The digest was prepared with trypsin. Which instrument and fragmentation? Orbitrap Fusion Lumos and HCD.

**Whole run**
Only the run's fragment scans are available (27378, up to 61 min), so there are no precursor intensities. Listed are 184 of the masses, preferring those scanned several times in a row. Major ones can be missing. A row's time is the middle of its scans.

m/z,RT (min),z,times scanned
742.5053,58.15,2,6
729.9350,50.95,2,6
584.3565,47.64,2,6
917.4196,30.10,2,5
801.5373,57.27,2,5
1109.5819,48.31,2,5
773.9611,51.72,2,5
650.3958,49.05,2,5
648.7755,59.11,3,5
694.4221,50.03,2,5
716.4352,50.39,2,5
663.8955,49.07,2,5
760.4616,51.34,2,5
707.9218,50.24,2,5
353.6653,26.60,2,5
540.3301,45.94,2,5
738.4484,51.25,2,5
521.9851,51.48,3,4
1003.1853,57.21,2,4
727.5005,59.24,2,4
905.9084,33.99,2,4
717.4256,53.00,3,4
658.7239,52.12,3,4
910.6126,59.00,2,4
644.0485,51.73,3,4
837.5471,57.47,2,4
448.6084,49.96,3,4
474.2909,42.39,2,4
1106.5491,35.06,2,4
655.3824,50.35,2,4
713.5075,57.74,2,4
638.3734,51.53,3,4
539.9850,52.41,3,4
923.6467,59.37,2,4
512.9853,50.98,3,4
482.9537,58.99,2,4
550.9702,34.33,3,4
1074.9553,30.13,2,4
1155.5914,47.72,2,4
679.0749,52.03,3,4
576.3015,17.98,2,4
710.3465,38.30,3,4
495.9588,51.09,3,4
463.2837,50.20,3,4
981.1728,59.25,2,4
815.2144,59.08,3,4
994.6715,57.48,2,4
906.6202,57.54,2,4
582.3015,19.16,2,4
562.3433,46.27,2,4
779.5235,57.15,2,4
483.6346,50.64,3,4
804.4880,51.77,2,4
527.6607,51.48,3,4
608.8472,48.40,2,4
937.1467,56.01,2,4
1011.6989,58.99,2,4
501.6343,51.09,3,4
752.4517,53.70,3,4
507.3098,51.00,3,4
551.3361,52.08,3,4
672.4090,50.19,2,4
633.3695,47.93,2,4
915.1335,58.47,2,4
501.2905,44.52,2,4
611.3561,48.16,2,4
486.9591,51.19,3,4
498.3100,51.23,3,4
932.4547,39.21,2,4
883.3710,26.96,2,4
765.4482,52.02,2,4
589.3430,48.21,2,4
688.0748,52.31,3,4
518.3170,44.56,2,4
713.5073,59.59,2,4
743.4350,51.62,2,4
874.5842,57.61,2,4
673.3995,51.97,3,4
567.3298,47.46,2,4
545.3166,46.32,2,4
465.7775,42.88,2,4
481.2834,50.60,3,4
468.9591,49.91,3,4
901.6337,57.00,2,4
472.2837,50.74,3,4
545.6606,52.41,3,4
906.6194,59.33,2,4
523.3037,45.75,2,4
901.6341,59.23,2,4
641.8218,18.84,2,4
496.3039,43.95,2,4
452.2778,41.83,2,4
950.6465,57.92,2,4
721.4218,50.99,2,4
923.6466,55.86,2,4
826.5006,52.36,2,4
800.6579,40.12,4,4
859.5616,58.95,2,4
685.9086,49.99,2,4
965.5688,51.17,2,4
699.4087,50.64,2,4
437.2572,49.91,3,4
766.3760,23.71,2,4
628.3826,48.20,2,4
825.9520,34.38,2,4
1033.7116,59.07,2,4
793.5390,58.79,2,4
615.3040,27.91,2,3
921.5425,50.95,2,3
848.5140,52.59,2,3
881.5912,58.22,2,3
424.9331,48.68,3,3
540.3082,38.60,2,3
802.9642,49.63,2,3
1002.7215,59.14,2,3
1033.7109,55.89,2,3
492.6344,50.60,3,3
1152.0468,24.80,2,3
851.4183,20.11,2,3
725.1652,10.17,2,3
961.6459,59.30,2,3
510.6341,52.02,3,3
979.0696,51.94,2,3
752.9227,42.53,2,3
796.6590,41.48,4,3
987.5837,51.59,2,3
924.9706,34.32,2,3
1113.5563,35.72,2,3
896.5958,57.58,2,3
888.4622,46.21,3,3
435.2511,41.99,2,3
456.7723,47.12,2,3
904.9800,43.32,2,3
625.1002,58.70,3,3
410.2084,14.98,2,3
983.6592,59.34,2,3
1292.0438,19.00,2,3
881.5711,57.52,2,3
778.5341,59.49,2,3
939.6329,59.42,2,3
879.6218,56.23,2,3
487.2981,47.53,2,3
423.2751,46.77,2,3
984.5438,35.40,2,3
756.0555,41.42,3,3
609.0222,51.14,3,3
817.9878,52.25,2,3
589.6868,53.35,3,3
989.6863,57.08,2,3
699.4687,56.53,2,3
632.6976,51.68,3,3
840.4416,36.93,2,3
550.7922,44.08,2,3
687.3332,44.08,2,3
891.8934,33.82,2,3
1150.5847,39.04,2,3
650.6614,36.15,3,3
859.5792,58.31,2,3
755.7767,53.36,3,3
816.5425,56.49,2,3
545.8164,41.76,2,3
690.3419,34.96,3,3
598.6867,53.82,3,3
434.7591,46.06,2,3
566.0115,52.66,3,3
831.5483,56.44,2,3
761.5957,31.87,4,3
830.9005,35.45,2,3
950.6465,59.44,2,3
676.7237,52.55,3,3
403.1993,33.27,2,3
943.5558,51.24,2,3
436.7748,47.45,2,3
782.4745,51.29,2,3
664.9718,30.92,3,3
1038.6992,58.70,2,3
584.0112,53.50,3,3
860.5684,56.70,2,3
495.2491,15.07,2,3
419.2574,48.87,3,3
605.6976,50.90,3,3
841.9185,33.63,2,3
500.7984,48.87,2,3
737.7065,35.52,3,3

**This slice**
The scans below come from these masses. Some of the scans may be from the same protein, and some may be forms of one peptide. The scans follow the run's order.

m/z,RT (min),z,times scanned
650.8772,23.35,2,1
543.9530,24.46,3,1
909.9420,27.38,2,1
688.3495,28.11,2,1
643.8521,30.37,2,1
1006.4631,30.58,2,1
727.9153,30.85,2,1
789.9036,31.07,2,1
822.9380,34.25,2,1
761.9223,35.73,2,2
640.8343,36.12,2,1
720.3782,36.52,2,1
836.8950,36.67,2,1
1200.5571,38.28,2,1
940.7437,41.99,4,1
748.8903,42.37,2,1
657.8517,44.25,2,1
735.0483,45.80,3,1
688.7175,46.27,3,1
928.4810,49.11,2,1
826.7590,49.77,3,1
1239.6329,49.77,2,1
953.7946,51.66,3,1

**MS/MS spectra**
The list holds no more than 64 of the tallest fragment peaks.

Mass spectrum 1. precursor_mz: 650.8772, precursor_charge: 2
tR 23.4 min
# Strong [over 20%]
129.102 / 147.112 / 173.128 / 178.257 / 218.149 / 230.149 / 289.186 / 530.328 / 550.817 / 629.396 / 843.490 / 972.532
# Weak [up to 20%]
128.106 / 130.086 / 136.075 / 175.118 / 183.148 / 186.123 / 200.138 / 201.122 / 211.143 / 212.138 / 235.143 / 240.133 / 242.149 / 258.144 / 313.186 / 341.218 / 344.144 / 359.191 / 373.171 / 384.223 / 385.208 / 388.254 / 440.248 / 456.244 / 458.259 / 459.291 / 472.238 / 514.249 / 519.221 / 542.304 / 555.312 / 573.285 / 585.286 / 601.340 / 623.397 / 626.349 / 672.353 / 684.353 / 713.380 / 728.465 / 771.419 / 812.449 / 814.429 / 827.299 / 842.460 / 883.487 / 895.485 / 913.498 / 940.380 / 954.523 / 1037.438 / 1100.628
Peaks accounted for: 147.112 y1 | 218.149 y2 | 289.186 y3 | 388.254 y4 | 459.291 y5 | 530.328 y6 | 629.396 y7 | 728.465 y8 | 843.490 y9 | 972.532 y10 | 1100.628 y11 | 550.817 y11++ | 601.340 y12++ | 201.122 b2 | 458.259 b4 | 573.285 b5 | 672.353 b6 | 771.419 b7 | 842.460 b8 | 913.498 b9 | 542.304 b11++ | 129.102 y1-H2O | 130.086 y1-NH3 | 200.138 y2-H2O | 954.523 y10-H2O | 440.248 b4-H2O | 895.485 b9-H2O | 173.128 a2 | 212.138 internal TK-H2O | 230.149 internal TK | 240.133 internal KE-H2O | 242.149 internal VAA | 258.144 internal KE | 313.186 internal AAVA | 341.218 internal VVAA | 344.144 internal EDV | 359.191 internal TKE | 373.171 internal KED | 385.208 internal DVVA | 472.238 internal KEDV
Possible sequences: {"VTKEDVVAAVAAK": 0.99}

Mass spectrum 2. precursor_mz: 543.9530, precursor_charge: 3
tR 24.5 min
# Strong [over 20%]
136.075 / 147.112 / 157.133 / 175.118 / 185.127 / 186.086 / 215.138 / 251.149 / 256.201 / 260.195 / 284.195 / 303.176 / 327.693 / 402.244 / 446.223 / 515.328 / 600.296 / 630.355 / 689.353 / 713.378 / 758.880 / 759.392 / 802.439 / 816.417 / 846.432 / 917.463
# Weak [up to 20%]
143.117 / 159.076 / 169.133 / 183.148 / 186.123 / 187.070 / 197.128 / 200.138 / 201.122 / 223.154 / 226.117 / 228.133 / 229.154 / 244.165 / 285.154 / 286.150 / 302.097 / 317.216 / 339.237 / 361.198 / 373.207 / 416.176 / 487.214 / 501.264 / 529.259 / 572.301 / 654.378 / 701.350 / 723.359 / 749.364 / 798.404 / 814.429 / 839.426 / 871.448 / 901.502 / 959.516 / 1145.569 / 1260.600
Peaks accounted for: 175.118 y1 | 303.176 y2 | 402.244 y3 | 515.328 y4 | 630.355 y5 | 759.392 y6 | 816.417 y7 | 917.463 y8 | 1145.569 y10 | 1260.600 y11 | 723.359 y13++ | 758.880 y14++ | 185.127 b2 | 600.296 b6 | 713.378 b7 | 814.429 b8 | 871.448 b9 | 286.150 y2-NH3 | 798.404 y7-H2O | 157.133 a2 | 572.301 a6 | 159.076 internal TG | 186.123 internal GK | 187.070 internal GE | 197.128 internal IT-H2O | 200.138 internal VQ-CO | 215.138 internal IT | 228.133 internal VQ | 302.097 internal GED | 416.176 internal GKDD
Possible sequences: {"IAGKDDITGEDLVQR": 0.99}

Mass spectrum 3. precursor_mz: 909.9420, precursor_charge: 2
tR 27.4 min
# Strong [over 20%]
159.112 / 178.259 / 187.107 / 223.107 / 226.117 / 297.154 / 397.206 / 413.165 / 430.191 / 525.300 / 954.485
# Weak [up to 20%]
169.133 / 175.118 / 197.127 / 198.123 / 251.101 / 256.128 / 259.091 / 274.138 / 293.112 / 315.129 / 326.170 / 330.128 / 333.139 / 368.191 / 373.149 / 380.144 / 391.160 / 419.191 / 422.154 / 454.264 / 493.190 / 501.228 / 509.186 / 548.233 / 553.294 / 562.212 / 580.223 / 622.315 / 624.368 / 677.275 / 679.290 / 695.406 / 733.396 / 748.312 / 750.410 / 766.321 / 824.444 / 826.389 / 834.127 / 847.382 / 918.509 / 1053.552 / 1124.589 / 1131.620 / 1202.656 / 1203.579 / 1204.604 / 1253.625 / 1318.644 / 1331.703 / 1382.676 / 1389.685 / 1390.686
Peaks accounted for: 333.139 y3 | 430.191 y4 | 501.228 y5 | 826.389 y8 | 954.485 y9 | 1053.552 y10 | 1124.589 y11 | 1253.625 y12 | 1382.676 y13 | 187.107 b2 | 274.138 b3 | 766.321 b7 | 1318.644 b12 | 1389.685 b13 | 315.129 y3-H2O | 413.165 y4-NH3 | 256.128 b3-H2O | 419.191 b4-H2O | 548.233 b5-H2O | 677.275 b6-H2O | 748.312 b7-H2O | 847.382 b8-H2O | 159.112 a2 | 297.154 internal APQ | 326.170 internal PVE | 330.128 internal EEA | 368.191 internal APQA | 380.144 internal SYE | 397.206 internal PVEA | 422.154 internal YEE | 454.264 internal KPVE | 493.190 internal YEEA | 509.186 internal SYEE | 622.315 internal PVEAPQ | 1390.686 b13 M+1
Possible sequences: {"SVSYEEAVKPVEAPQAD": 0.99}

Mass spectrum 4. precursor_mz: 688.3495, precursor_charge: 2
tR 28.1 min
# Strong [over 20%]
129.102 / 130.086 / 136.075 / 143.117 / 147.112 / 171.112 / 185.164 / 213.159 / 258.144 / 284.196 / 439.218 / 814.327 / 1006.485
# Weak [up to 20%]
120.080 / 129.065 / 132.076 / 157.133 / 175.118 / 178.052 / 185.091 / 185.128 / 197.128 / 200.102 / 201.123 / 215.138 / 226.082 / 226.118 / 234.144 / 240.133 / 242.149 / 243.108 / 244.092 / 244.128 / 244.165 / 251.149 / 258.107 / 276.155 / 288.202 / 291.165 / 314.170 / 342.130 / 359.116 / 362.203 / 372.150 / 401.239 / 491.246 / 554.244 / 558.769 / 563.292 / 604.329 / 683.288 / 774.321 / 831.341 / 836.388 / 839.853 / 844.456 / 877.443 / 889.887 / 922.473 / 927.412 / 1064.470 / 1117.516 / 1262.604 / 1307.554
Peaks accounted for: 147.112 y1 | 234.144 y2 | 291.165 y3 | 362.203 y4 | 491.246 y5 | 604.329 y6 | 877.443 y8 | 1006.485 y9 | 1262.604 y12 | 171.112 b2 | 242.149 b3 | 129.102 y1-H2O | 130.086 y1-NH3 | 1117.516 y10-NH3 | 558.769 y10-H2O++ | 143.117 a2 | 258.107 internal EAG | 314.170 internal LEA
Possible sequences: {"LGAQEC[Carbamidomethyl]LLEAGSK": 0.99}

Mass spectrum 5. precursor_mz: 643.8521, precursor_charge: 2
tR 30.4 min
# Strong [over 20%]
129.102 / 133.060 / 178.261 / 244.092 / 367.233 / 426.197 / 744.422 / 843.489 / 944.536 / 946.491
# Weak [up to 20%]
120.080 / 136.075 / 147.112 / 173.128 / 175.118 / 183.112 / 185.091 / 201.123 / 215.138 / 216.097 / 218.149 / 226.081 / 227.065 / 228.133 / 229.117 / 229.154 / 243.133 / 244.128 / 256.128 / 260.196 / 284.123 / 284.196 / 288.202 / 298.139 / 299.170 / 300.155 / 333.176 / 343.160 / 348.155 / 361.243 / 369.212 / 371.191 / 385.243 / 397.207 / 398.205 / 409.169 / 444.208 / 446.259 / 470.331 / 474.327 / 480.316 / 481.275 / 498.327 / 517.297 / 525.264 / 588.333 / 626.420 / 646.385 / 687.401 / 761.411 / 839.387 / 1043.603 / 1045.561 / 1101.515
Peaks accounted for: 147.112 y1 | 218.149 y2 | 333.176 y3 | 446.259 y4 | 517.297 y5 | 588.333 y6 | 687.401 y7 | 744.422 y8 | 843.489 y9 | 944.536 y10 | 1043.603 y11 | 244.092 b2 | 343.160 b3 | 444.208 b4 | 129.102 y1-H2O | 201.123 y2-NH3 | 226.081 b2-H2O | 227.065 b2-NH3 | 426.197 b4-H2O | 525.264 b5-H2O | 216.097 a2 | 228.133 internal QV | 229.117 internal ID | 299.170 internal GVAA | 300.155 internal AID | 371.191 internal AAID
Possible sequences: {"DQVTVGVAAIDAK": 0.99}

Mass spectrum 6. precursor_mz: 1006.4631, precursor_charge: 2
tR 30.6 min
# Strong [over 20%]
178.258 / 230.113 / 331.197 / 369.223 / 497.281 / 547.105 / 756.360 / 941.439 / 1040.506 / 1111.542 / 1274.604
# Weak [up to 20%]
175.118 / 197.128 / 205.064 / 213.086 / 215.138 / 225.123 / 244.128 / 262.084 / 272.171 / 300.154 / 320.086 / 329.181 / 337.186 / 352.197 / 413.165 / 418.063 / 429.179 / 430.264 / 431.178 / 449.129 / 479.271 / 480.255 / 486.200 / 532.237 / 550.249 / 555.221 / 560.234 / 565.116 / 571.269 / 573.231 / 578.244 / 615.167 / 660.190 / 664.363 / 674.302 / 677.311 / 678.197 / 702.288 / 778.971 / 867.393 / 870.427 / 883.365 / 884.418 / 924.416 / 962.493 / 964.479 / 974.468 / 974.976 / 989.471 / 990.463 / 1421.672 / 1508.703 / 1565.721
Peaks accounted for: 175.118 y1 | 272.171 y2 | 369.223 y3 | 497.281 y4 | 756.360 y7 | 884.418 y8 | 941.439 y9 | 1040.506 y10 | 1111.542 y11 | 1274.604 y12 | 1421.672 y13 | 1508.703 y14 | 1565.721 y15 | 300.154 b3 | 352.197 y3-NH3 | 479.271 y4-H2O | 480.255 y4-NH3 | 867.393 y8-NH3 | 924.416 y9-NH3 | 225.123 b2-H2O | 429.179 b4-H2O | 486.200 b5-H2O | 573.231 b6-H2O | 883.365 b8-H2O | 215.138 a2 | 205.064 internal GM[Oxidation] | 262.084 internal GM[Oxidation]G
Possible sequences: {"ELGM[Oxidation]GSFYAVGQGSDQPPR": 0.99}

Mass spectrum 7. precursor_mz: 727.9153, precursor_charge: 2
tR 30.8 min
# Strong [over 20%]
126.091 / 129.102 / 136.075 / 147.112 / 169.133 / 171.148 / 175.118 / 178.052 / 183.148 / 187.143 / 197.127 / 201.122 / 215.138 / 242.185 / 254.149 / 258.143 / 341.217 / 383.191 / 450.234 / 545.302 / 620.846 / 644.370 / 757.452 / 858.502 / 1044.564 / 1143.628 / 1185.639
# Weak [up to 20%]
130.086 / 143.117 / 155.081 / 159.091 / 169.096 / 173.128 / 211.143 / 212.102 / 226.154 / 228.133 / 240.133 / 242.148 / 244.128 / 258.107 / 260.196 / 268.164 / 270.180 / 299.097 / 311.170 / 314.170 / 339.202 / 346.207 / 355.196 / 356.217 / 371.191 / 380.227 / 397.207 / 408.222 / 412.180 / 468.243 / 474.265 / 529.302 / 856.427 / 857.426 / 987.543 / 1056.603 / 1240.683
Peaks accounted for: 147.112 y1 | 346.207 y3 | 474.265 y4 | 545.302 y5 | 644.370 y6 | 757.452 y7 | 858.502 y8 | 987.543 y9 | 1044.564 y10 | 1143.628 y11 | 1240.683 y12 | 620.846 y12++ | 215.138 b2 | 129.102 y1-H2O | 130.086 y1-NH3 | 258.143 y2-NH3 | 197.127 b2-H2O | 187.143 a2 | 254.149 internal PVG | 355.196 internal TPVG | 383.191 internal PVGE
Possible sequences: {"LTPVGETIVAQAQK": 0.99}

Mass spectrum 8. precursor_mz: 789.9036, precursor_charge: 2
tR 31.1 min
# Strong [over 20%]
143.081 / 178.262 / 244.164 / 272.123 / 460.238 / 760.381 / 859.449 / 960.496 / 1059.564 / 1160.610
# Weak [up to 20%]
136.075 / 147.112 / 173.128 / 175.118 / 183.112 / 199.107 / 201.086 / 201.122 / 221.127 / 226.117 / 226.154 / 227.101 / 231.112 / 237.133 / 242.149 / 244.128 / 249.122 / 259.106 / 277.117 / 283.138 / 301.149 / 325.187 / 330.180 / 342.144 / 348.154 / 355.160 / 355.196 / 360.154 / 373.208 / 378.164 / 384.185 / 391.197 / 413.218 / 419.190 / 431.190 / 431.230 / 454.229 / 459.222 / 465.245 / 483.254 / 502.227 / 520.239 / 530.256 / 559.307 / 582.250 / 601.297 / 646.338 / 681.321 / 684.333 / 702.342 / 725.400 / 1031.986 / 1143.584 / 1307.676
Peaks accounted for: 147.112 y1 | 244.164 y2 | 373.208 y3 | 460.238 y4 | 559.307 y5 | 646.338 y6 | 760.381 y7 | 859.449 y8 | 960.496 y9 | 1059.564 y10 | 1160.610 y11 | 1307.676 y12 | 143.081 b2 | 272.123 b3 | 419.190 b4 | 520.239 b5 | 226.154 y2-H2O | 355.196 y3-H2O | 1143.584 y11-NH3 | 502.227 b5-H2O | 601.297 b6-H2O | 702.342 b7-H2O | 244.128 a3 | 391.197 a4 | 173.128 internal TV-CO | 183.112 internal TV-H2O | 199.107 internal EP-CO | 201.086 internal AE | 201.122 internal TV | 221.127 internal FT-CO | 227.101 internal EP | 231.112 internal FT-H2O | 249.122 internal FT | 259.106 internal EF-H2O | 277.117 internal EF | 283.138 internal VNS-H2O | 301.149 internal VNS | 348.154 internal AEF | 360.154 internal EFT-H2O | 378.164 internal EFT
Possible sequences: {"AAEFTVTVNSVSEPK": 0.99}

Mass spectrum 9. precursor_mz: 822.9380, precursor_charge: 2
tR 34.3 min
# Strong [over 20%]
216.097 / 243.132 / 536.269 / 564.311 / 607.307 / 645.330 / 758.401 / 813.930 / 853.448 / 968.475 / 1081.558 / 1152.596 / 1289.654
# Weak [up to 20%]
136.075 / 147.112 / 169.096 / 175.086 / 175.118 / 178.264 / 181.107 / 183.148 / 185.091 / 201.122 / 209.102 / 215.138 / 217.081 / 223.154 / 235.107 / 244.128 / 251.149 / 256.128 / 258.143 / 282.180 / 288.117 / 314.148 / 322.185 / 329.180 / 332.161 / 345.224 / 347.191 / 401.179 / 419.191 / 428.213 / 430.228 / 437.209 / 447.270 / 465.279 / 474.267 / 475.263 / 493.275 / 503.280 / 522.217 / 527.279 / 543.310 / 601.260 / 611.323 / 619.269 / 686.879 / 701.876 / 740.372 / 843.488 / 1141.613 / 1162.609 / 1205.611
Peaks accounted for: 175.118 y1 | 345.224 y3 | 474.267 y4 | 611.323 y5 | 740.372 y6 | 853.448 y7 | 968.475 y8 | 1081.558 y9 | 1152.596 y10 | 1289.654 y11 | 645.330 y11++ | 701.876 y12++ | 243.132 b2 | 493.275 b4 | 564.311 b5 | 475.263 b4-H2O | 215.138 a2 | 465.279 a4 | 813.930 precursor-H2O++ | 181.107 internal HA-CO | 209.102 internal HA | 223.154 internal LH-CO | 251.149 internal LH | 322.185 internal LHA | 437.209 internal HAID
Possible sequences: {"ELLHAIDLEHEIGR": 0.99}

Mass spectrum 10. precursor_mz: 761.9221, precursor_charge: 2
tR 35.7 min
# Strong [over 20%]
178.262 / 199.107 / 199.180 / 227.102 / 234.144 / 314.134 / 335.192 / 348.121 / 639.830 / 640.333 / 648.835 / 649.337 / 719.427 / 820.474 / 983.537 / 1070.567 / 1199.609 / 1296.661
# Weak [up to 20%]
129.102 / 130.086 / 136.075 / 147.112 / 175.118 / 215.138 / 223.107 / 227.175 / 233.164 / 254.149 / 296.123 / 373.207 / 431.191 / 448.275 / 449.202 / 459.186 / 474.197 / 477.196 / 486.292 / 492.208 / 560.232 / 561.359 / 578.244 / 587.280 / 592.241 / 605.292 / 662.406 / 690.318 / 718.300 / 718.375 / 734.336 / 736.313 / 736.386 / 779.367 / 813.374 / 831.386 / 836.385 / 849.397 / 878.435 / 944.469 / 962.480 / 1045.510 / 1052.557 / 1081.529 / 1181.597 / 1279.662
Peaks accounted for: 147.112 y1 | 234.144 y2 | 335.192 y3 | 448.275 y4 | 561.359 y5 | 662.406 y6 | 719.427 y7 | 820.474 y8 | 983.537 y9 | 1070.567 y10 | 1199.609 y11 | 1296.661 y12 | 648.835 y12++ | 227.175 b2 | 962.480 b9 | 129.102 y1-H2O | 130.086 y1-NH3 | 1052.557 y10-H2O | 1181.597 y11-H2O | 639.830 y12-H2O++ | 944.469 b9-H2O | 199.180 a2 | 199.107 internal PE-CO | 215.138 internal TL | 227.102 internal PE | 296.123 internal PES-H2O | 314.134 internal PES | 373.207 internal TGTL | 477.196 internal PESY | 578.244 internal PESYT | 136.075 immonium Y | 640.333 y12-H2O++ M+1 | 649.337 y12++ M+1
Possible sequences: {"LLPESYTGTLITSK": 0.99}

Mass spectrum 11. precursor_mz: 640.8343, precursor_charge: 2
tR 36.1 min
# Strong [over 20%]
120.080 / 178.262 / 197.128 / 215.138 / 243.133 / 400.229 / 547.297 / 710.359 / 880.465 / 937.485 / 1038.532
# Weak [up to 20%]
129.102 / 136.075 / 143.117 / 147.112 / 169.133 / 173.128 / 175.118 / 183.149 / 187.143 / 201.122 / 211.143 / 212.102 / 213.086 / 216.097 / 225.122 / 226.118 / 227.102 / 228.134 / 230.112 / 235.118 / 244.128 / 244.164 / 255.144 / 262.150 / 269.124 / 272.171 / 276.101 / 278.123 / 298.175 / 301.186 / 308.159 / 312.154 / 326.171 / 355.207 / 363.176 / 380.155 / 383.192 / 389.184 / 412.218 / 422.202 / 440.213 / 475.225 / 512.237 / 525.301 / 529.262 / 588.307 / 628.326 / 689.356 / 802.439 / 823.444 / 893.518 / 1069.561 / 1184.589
Peaks accounted for: 175.118 y1 | 272.171 y2 | 400.229 y4 | 547.297 y5 | 710.359 y6 | 823.444 y7 | 880.465 y8 | 937.485 y9 | 1038.532 y10 | 243.133 b2 | 255.144 y2-NH3 | 225.122 b2-H2O | 326.171 b3-H2O | 383.192 b4-H2O | 440.213 b5-H2O | 215.138 a2 | 216.097 internal TGG | 226.118 internal GAP | 228.134 internal GGI | 120.080 immonium F | 136.075 immonium Y
Possible sequences: {"ELTGGIYFGAPR": 0.99}

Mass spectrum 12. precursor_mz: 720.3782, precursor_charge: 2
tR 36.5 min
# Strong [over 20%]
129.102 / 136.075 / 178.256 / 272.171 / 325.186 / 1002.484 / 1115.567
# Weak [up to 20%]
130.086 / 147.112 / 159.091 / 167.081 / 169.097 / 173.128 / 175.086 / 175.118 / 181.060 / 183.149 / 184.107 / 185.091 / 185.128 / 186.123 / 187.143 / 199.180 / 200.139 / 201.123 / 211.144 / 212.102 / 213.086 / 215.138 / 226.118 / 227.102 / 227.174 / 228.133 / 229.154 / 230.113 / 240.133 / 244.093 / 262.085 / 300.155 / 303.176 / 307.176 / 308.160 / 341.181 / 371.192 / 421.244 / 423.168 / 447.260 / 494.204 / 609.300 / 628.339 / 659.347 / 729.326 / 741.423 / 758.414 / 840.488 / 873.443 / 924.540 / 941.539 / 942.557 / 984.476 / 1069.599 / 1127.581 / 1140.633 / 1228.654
Peaks accounted for: 175.118 y1 | 303.176 y3 | 659.347 y6 | 758.414 y7 | 873.443 y8 | 1002.484 y9 | 1115.567 y10 | 1228.654 y11 | 212.102 b2 | 325.186 b3 | 984.476 y9-H2O | 307.176 b3-H2O | 308.160 b3-NH3 | 421.244 b4-NH3 | 184.107 a2 | 300.155 internal LEG | 371.192 internal LEGA
Possible sequences: {"NPLLEDVNLEGAR": 0.99}

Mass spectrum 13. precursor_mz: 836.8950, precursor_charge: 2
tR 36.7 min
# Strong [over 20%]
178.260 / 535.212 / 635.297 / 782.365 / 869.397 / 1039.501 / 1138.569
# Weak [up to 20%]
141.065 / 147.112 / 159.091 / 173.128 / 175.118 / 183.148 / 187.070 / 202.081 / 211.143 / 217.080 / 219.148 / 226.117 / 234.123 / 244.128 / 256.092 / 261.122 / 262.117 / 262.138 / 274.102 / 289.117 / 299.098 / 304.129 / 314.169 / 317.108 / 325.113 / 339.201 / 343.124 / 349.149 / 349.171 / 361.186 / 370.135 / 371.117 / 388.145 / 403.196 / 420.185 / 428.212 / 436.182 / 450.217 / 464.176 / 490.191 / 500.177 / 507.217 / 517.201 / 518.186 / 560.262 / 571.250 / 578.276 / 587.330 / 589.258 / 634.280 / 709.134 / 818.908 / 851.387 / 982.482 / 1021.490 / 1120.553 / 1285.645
Peaks accounted for: 147.112 y1 | 262.138 y2 | 349.171 y3 | 450.217 y4 | 578.276 y5 | 635.297 y6 | 782.365 y7 | 869.397 y8 | 982.482 y9 | 1039.501 y10 | 1138.569 y11 | 1285.645 y12 | 187.070 b2 | 274.102 b3 | 388.145 b4 | 535.212 b5 | 634.280 b6 | 244.128 y2-H2O | 560.262 y5-H2O | 851.387 y8-H2O | 1021.490 y10-H2O | 1120.553 y11-H2O | 256.092 b3-H2O | 370.135 b4-H2O | 371.117 b4-NH3 | 517.201 b5-H2O | 518.186 b5-NH3 | 507.217 a5 | 202.081 internal SN | 234.123 internal NF-CO | 262.117 internal NF | 299.098 internal DSN-H2O | 317.108 internal DSN | 349.149 internal SNF | 361.186 internal NFV | 420.185 internal SFGQ | 464.176 internal DSNF
Possible sequences: {"ADSNFVGLSFGQTSDK": 0.99}

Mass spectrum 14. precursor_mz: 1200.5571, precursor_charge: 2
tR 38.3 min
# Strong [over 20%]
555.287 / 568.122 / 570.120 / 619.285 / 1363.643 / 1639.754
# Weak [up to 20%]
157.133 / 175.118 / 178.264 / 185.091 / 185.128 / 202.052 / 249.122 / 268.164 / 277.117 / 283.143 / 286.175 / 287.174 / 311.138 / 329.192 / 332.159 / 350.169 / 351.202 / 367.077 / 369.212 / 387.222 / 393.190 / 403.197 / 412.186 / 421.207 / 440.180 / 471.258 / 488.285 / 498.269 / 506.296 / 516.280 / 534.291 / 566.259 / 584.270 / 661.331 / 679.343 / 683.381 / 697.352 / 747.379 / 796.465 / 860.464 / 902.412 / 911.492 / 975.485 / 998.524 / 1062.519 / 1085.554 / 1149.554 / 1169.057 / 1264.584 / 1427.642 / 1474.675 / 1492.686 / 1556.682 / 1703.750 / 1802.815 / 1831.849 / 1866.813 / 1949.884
Peaks accounted for: 175.118 y1 | 393.190 y3 | 619.285 y5 | 747.379 y6 | 860.464 y7 | 975.485 y8 | 1062.519 y9 | 1149.554 y10 | 1264.584 y11 | 1427.642 y12 | 1556.682 y13 | 1703.750 y14 | 1866.813 y15 | 185.128 b2 | 286.175 b3 | 387.222 b4 | 534.291 b5 | 697.352 b6 | 329.192 y3-CH4SO | 555.287 y5-CH4SO | 683.381 y6-CH4SO | 796.465 y7-CH4SO | 911.492 y8-CH4SO | 998.524 y9-CH4SO | 1085.554 y10-CH4SO | 1363.643 y12-CH4SO | 1492.686 y13-CH4SO | 1639.754 y14-CH4SO | 1802.815 y15-CH4SO | 1949.884 y16-CH4SO | 268.164 b3-H2O | 369.212 b4-H2O | 516.280 b5-H2O | 679.343 b6-H2O | 157.133 a2 | 506.296 a5 | 332.159 internal TTF-H2O | 350.169 internal TTF | 412.186 internal TFY | 440.180 internal YFE
Possible sequences: {"AITTFYFEYDSSDLKPEAM[Oxidation]R": 0.99}

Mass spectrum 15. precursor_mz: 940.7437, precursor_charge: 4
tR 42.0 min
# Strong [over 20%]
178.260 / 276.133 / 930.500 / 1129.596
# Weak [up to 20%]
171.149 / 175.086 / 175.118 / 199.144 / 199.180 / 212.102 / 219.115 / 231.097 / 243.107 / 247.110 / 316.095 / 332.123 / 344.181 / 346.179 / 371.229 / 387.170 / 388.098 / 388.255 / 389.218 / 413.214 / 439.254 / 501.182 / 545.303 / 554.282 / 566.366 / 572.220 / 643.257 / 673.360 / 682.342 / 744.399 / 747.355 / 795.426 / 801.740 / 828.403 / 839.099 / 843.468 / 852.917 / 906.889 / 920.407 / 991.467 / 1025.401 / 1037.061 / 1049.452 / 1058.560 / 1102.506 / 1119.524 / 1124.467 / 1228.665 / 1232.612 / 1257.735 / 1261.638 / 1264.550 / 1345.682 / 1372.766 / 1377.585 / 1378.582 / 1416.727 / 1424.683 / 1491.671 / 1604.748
Peaks accounted for: 175.118 y1 | 545.303 y4 | 673.360 y5 | 744.399 y6 | 843.468 y7 | 930.500 y8 | 1058.560 y9 | 1129.596 y10 | 1228.665 y11 | 682.342 b12++ | 212.102 b2-CH4SO | 316.095 b3-NH3 | 747.355 b7-H2O
Possible sequences: {"QM[Oxidation]GVPVHINIEEIRKPELDGM[Oxidation]LVAQSVAQQLER": 0.90}

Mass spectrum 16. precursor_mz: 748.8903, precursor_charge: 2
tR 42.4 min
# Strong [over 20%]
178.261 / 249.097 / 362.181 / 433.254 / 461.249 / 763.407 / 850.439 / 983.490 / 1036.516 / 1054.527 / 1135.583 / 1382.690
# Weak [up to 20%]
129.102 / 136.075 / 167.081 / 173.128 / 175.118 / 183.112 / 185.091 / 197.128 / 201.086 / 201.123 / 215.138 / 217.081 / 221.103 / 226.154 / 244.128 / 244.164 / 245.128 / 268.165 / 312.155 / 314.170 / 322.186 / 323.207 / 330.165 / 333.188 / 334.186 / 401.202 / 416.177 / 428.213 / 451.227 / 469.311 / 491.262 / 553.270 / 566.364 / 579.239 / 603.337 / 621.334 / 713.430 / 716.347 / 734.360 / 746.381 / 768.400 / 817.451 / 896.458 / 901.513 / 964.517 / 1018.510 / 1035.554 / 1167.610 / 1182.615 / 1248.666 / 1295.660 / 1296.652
Peaks accounted for: 175.118 y1 | 322.186 y2 | 451.227 y3 | 621.334 y5 | 768.400 y6 | 896.458 y7 | 983.490 y8 | 1054.527 y9 | 1167.610 y10 | 1296.652 y11 | 201.123 b2 | 330.165 b3 | 1036.516 y9-H2O | 183.112 b2-H2O | 312.155 b3-H2O | 173.128 a2 | 314.170 internal ELA | 401.202 internal SELA
Possible sequences: {"ISELASQFGLEFR": 0.99}

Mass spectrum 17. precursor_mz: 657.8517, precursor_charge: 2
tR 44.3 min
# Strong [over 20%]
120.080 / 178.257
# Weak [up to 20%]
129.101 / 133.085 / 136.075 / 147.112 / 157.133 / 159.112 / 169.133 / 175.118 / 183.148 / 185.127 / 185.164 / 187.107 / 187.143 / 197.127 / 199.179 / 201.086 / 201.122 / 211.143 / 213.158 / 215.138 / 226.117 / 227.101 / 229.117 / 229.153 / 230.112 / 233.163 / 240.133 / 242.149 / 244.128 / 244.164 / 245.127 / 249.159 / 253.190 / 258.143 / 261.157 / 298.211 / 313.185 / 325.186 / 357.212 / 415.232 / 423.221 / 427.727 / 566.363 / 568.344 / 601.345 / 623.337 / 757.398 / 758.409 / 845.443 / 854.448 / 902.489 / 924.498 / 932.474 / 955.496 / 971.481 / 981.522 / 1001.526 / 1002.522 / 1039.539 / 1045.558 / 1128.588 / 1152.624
Peaks accounted for: 147.112 y1 | 423.221 y3 | 623.337 y5 | 924.498 y8 | 981.522 y9 | 1128.588 y10 | 187.107 b2 | 1039.539 b10 | 129.101 y1-H2O | 258.143 y2-H2O | 159.112 a2 | 120.080 immonium F
Possible sequences: {"SVFGSTISLFEK": 0.99}

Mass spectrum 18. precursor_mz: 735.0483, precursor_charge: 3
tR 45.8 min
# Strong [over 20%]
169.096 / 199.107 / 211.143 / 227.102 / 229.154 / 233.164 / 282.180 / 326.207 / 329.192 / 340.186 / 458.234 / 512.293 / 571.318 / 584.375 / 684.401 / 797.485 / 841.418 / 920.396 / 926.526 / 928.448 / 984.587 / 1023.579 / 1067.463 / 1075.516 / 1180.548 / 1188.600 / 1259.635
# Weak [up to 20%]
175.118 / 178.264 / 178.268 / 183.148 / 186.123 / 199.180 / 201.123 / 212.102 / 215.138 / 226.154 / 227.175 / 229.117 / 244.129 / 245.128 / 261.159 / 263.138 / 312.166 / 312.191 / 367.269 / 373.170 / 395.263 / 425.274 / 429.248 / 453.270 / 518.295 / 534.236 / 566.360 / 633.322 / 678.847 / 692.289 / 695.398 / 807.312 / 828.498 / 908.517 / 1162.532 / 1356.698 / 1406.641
Peaks accounted for: 175.118 y1 | 329.192 y3 | 458.234 y4 | 571.318 y5 | 684.401 y6 | 797.485 y7 | 926.526 y8 | 1023.579 y9 | 512.293 y9++ | 261.159 b2 | 518.295 b4 | 633.322 b5 | 1067.463 b9 | 534.236 b9++ | 1180.548 b10 | 1406.641 b12 | 312.166 y3-NH3 | 908.517 y8-H2O | 186.123 b3-H2O++ | 1162.532 b10-H2O | 233.164 a2 | 183.148 internal LP-CO | 199.107 internal PE-CO | 199.180 internal II-CO | 201.123 internal DL-CO | 211.143 internal LP | 227.102 internal PE | 227.175 internal II | 229.117 internal DL | 340.186 internal LPE | 373.170 internal KED | 453.270 internal LPEI | 695.398 internal PEIILE
Possible sequences: {"FLKEDFGDDLPEIILEPGR": 0.99}

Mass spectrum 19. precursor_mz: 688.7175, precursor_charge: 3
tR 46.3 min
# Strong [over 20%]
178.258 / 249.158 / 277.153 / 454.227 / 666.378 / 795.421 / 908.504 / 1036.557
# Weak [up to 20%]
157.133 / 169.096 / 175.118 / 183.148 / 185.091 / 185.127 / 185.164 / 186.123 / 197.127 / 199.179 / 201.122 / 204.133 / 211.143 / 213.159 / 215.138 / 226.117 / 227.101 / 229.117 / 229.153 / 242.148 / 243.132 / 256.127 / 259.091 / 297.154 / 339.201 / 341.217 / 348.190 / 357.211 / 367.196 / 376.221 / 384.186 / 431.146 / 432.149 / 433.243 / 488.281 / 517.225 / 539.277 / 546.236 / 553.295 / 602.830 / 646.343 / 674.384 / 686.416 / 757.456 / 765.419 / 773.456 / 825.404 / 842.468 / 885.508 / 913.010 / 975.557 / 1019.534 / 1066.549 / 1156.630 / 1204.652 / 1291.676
Peaks accounted for: 204.133 y2 | 367.196 y3 | 454.227 y4 | 553.295 y5 | 666.378 y6 | 795.421 y7 | 908.504 y8 | 1036.557 y9 | 1204.652 y11 | 602.830 y11++ | 1291.676 y12 | 646.343 y12++ | 277.153 b2 | 376.221 b3 | 674.384 b6 | 773.456 b7 | 1156.630 b11 | 186.123 y2-H2O | 1019.534 y9-NH3 | 842.468 b8-H2O | 249.158 a2 | 169.096 internal PA | 185.091 internal SP | 185.164 internal LV-CO | 213.159 internal LV | 215.138 internal LE-CO | 242.148 internal LQ | 243.132 internal LE | 256.127 internal SPA | 297.154 internal PAQ | 341.217 internal VLQ | 384.186 internal SPAQ | 539.277 internal PAQLE
Possible sequences: {"YLVLQGVSPAQLELVSYGK": 0.99}

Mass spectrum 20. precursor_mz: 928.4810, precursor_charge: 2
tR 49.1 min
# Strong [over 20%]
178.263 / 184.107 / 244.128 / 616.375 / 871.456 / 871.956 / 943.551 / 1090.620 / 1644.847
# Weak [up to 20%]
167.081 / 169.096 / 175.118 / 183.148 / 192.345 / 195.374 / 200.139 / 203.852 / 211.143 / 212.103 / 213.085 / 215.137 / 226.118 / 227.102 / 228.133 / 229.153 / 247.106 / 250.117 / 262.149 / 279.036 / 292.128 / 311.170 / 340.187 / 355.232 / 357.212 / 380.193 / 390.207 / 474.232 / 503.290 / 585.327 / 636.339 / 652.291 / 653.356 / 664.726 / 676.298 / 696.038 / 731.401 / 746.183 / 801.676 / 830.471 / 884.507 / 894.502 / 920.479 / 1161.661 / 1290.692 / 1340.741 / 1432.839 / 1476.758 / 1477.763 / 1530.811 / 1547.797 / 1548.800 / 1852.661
Peaks accounted for: 175.118 y1 | 390.207 y3 | 503.290 y4 | 616.375 y5 | 731.401 y6 | 830.471 y7 | 943.551 y8 | 1090.620 y9 | 1161.661 y10 | 1290.692 y11 | 1476.758 y13 | 1547.797 y14 | 1644.847 y15 | 871.456 y16++ | 212.103 b2 | 380.193 b4 | 292.128 b3-NH3 | 184.107 a2 | 226.118 internal PAG | 871.956 y16++ M+1 | 1477.763 y13 M+1
Possible sequences: {"NPPAGEEAFLVDLITNR": 0.99}

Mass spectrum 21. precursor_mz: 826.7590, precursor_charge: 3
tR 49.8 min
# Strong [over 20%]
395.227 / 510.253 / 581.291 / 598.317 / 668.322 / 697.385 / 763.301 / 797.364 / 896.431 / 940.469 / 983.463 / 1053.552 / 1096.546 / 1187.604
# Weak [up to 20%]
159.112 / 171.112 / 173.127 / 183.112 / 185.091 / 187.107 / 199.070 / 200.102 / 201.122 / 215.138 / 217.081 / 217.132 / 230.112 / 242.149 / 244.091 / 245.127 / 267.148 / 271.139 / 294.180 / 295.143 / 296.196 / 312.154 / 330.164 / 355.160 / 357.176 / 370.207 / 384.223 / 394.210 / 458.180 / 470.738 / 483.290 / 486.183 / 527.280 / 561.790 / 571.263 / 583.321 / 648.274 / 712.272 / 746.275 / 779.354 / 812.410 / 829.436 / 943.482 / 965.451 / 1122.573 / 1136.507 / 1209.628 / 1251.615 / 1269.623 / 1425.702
Peaks accounted for: 294.180 y2 | 395.227 y3 | 510.253 y4 | 581.291 y5 | 668.322 y6 | 797.364 y7 | 896.431 y8 | 983.463 y9 | 1096.546 y10 | 1209.628 y11 | 1425.702 y13 | 171.112 b2 | 242.149 b3 | 370.207 b4 | 483.290 b5 | 598.317 b6 | 697.385 b7 | 812.410 b8 | 940.469 b9 | 1053.552 b10 | 1269.623 b12 | 779.354 y7-H2O | 965.451 y9-H2O | 1122.573 b11-H2O | 1251.615 b12-H2O | 159.112 internal SV-CO | 173.127 internal IS-CO | 183.112 internal IS-H2O | 187.107 internal SV | 199.070 internal SE-H2O | 200.102 internal AQ | 201.122 internal IS | 217.081 internal SE | 244.091 internal DQ | 271.139 internal AAQ | 312.154 internal ISE-H2O | 330.164 internal ISE | 357.176 internal QLD | 384.223 internal AAQL
Possible sequences: {"VAAQLDVDQISEIISVESADTFK": 0.99}

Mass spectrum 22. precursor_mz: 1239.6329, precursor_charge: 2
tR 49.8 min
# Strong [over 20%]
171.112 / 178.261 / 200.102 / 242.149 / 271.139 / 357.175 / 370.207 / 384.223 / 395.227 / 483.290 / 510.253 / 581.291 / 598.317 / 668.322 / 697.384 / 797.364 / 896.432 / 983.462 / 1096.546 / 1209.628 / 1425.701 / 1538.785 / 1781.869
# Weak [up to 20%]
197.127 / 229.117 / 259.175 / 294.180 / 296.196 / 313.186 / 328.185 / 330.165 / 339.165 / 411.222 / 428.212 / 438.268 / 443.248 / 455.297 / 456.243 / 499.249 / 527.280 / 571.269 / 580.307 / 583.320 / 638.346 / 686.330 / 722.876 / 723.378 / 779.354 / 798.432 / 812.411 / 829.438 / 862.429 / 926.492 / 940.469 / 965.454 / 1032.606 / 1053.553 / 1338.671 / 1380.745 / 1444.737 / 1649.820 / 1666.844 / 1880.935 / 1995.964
Same neutral mass as scan 21, at another charge and at about the same time. Shared peaks include that scan's y5, y6, y7, y8, y9, y10, y11 and y13.
Peaks accounted for: 294.180 y2 | 395.227 y3 | 510.253 y4 | 581.291 y5 | 668.322 y6 | 797.364 y7 | 896.432 y8 | 983.462 y9 | 1096.546 y10 | 1209.628 y11 | 1338.671 y12 | 1425.701 y13 | 1538.785 y14 | 1666.844 y15 | 1781.869 y16 | 1880.935 y17 | 1995.964 y18 | 171.112 b2 | 242.149 b3 | 370.207 b4 | 483.290 b5 | 598.317 b6 | 697.384 b7 | 812.411 b8 | 940.469 b9 | 1053.553 b10 | 779.354 y7-H2O | 965.454 y9-H2O | 1649.820 y15-NH3 | 580.307 b6-H2O | 455.297 a5 | 200.102 internal AQ | 229.117 internal LD | 271.139 internal AAQ | 313.186 internal AQL | 328.185 internal LDV | 330.165 internal ISE | 357.175 internal QLD | 384.223 internal AAQL | 428.212 internal AQLD | 443.248 internal ISEI | 456.243 internal QLDV
Possible sequences: {"VAAQLDVDQISEIISVESADTFK": 0.99}

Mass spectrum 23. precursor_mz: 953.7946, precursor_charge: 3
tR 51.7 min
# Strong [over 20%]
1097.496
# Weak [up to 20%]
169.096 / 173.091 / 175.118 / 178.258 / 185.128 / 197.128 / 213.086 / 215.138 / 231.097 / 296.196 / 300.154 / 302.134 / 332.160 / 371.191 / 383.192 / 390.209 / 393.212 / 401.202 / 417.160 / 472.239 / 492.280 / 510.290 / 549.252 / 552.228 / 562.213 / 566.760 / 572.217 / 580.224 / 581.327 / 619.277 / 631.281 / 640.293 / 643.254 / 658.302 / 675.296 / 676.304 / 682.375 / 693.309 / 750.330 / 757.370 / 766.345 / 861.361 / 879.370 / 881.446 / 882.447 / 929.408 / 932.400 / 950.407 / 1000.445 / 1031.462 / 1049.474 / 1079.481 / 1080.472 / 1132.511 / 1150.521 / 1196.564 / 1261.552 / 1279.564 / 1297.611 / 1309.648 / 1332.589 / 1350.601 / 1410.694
Peaks accounted for: 175.118 y1 | 390.209 y3 | 619.277 y5 | 766.345 y6 | 929.408 y7 | 1000.445 y8 | 1097.496 y9 | 549.252 y9++ | 1196.564 y10 | 1297.611 y11 | 1410.694 y12 | 173.091 b2 | 302.134 b3 | 417.160 b4 | 580.224 b5 | 693.309 b6 | 750.330 b7 | 879.370 b8 | 950.407 b9 | 1049.474 b10 | 1150.521 b11 | 1279.564 b12 | 1350.601 b13 | 1079.481 y9-H2O | 1080.472 y9-NH3 | 562.213 b5-H2O | 675.296 b6-H2O | 861.361 b8-H2O | 932.400 b9-H2O | 1031.462 b10-H2O | 1132.511 b11-H2O | 1261.552 b12-H2O | 1332.589 b13-H2O | 552.228 a5 | 169.096 internal PA | 197.128 internal VP | 213.086 internal TE-H2O | 215.138 internal IT | 231.097 internal TE | 300.154 internal LGE | 332.160 internal PAY | 371.191 internal LGEA | 401.202 internal EAVT
Possible sequences: {"TAEDYLGEAVTEAVITVPAYFNDSQR": 0.99}

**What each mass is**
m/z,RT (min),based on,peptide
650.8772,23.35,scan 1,VTKEDVVAAVAAK
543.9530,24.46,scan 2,IAGKDDITGEDLVQR
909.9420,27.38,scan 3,SVSYEEAVKPVEAPQAD
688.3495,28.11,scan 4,LGAQEC[Carbamidomethyl]LLEAGSK
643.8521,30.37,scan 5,DQVTVGVAAIDAK
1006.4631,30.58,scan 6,ELGM[Oxidation]GSFYAVGQGSDQPPR
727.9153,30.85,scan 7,LTPVGETIVAQAQK
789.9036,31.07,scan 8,AAEFTVTVNSVSEPK
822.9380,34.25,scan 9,ELLHAIDLEHEIGR
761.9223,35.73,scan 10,LLPESYTGTLITSK
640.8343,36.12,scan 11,ELTGGIYFGAPR
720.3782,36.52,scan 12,NPLLEDVNLEGAR
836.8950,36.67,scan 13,ADSNFVGLSFGQTSDK
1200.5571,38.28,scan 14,AITTFYFEYDSSDLKPEAM[Oxidation]R
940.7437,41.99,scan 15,QM[Oxidation]GVPVHINIEEIRKPELDGM[Oxidation]LVAQSVAQQLER
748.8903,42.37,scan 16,ISELASQFGLEFR
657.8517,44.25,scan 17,SVFGSTISLFEK
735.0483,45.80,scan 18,FLKEDFGDDLPEIILEPGR
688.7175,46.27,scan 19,YLVLQGVSPAQLELVSYGK
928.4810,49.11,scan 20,NPPAGEEAFLVDLITNR
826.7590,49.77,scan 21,VAAQLDVDQISEIISVESADTFK
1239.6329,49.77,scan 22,VAAQLDVDQISEIISVESADTFK
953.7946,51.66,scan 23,TAEDYLGEAVTEAVITVPAYFNDSQR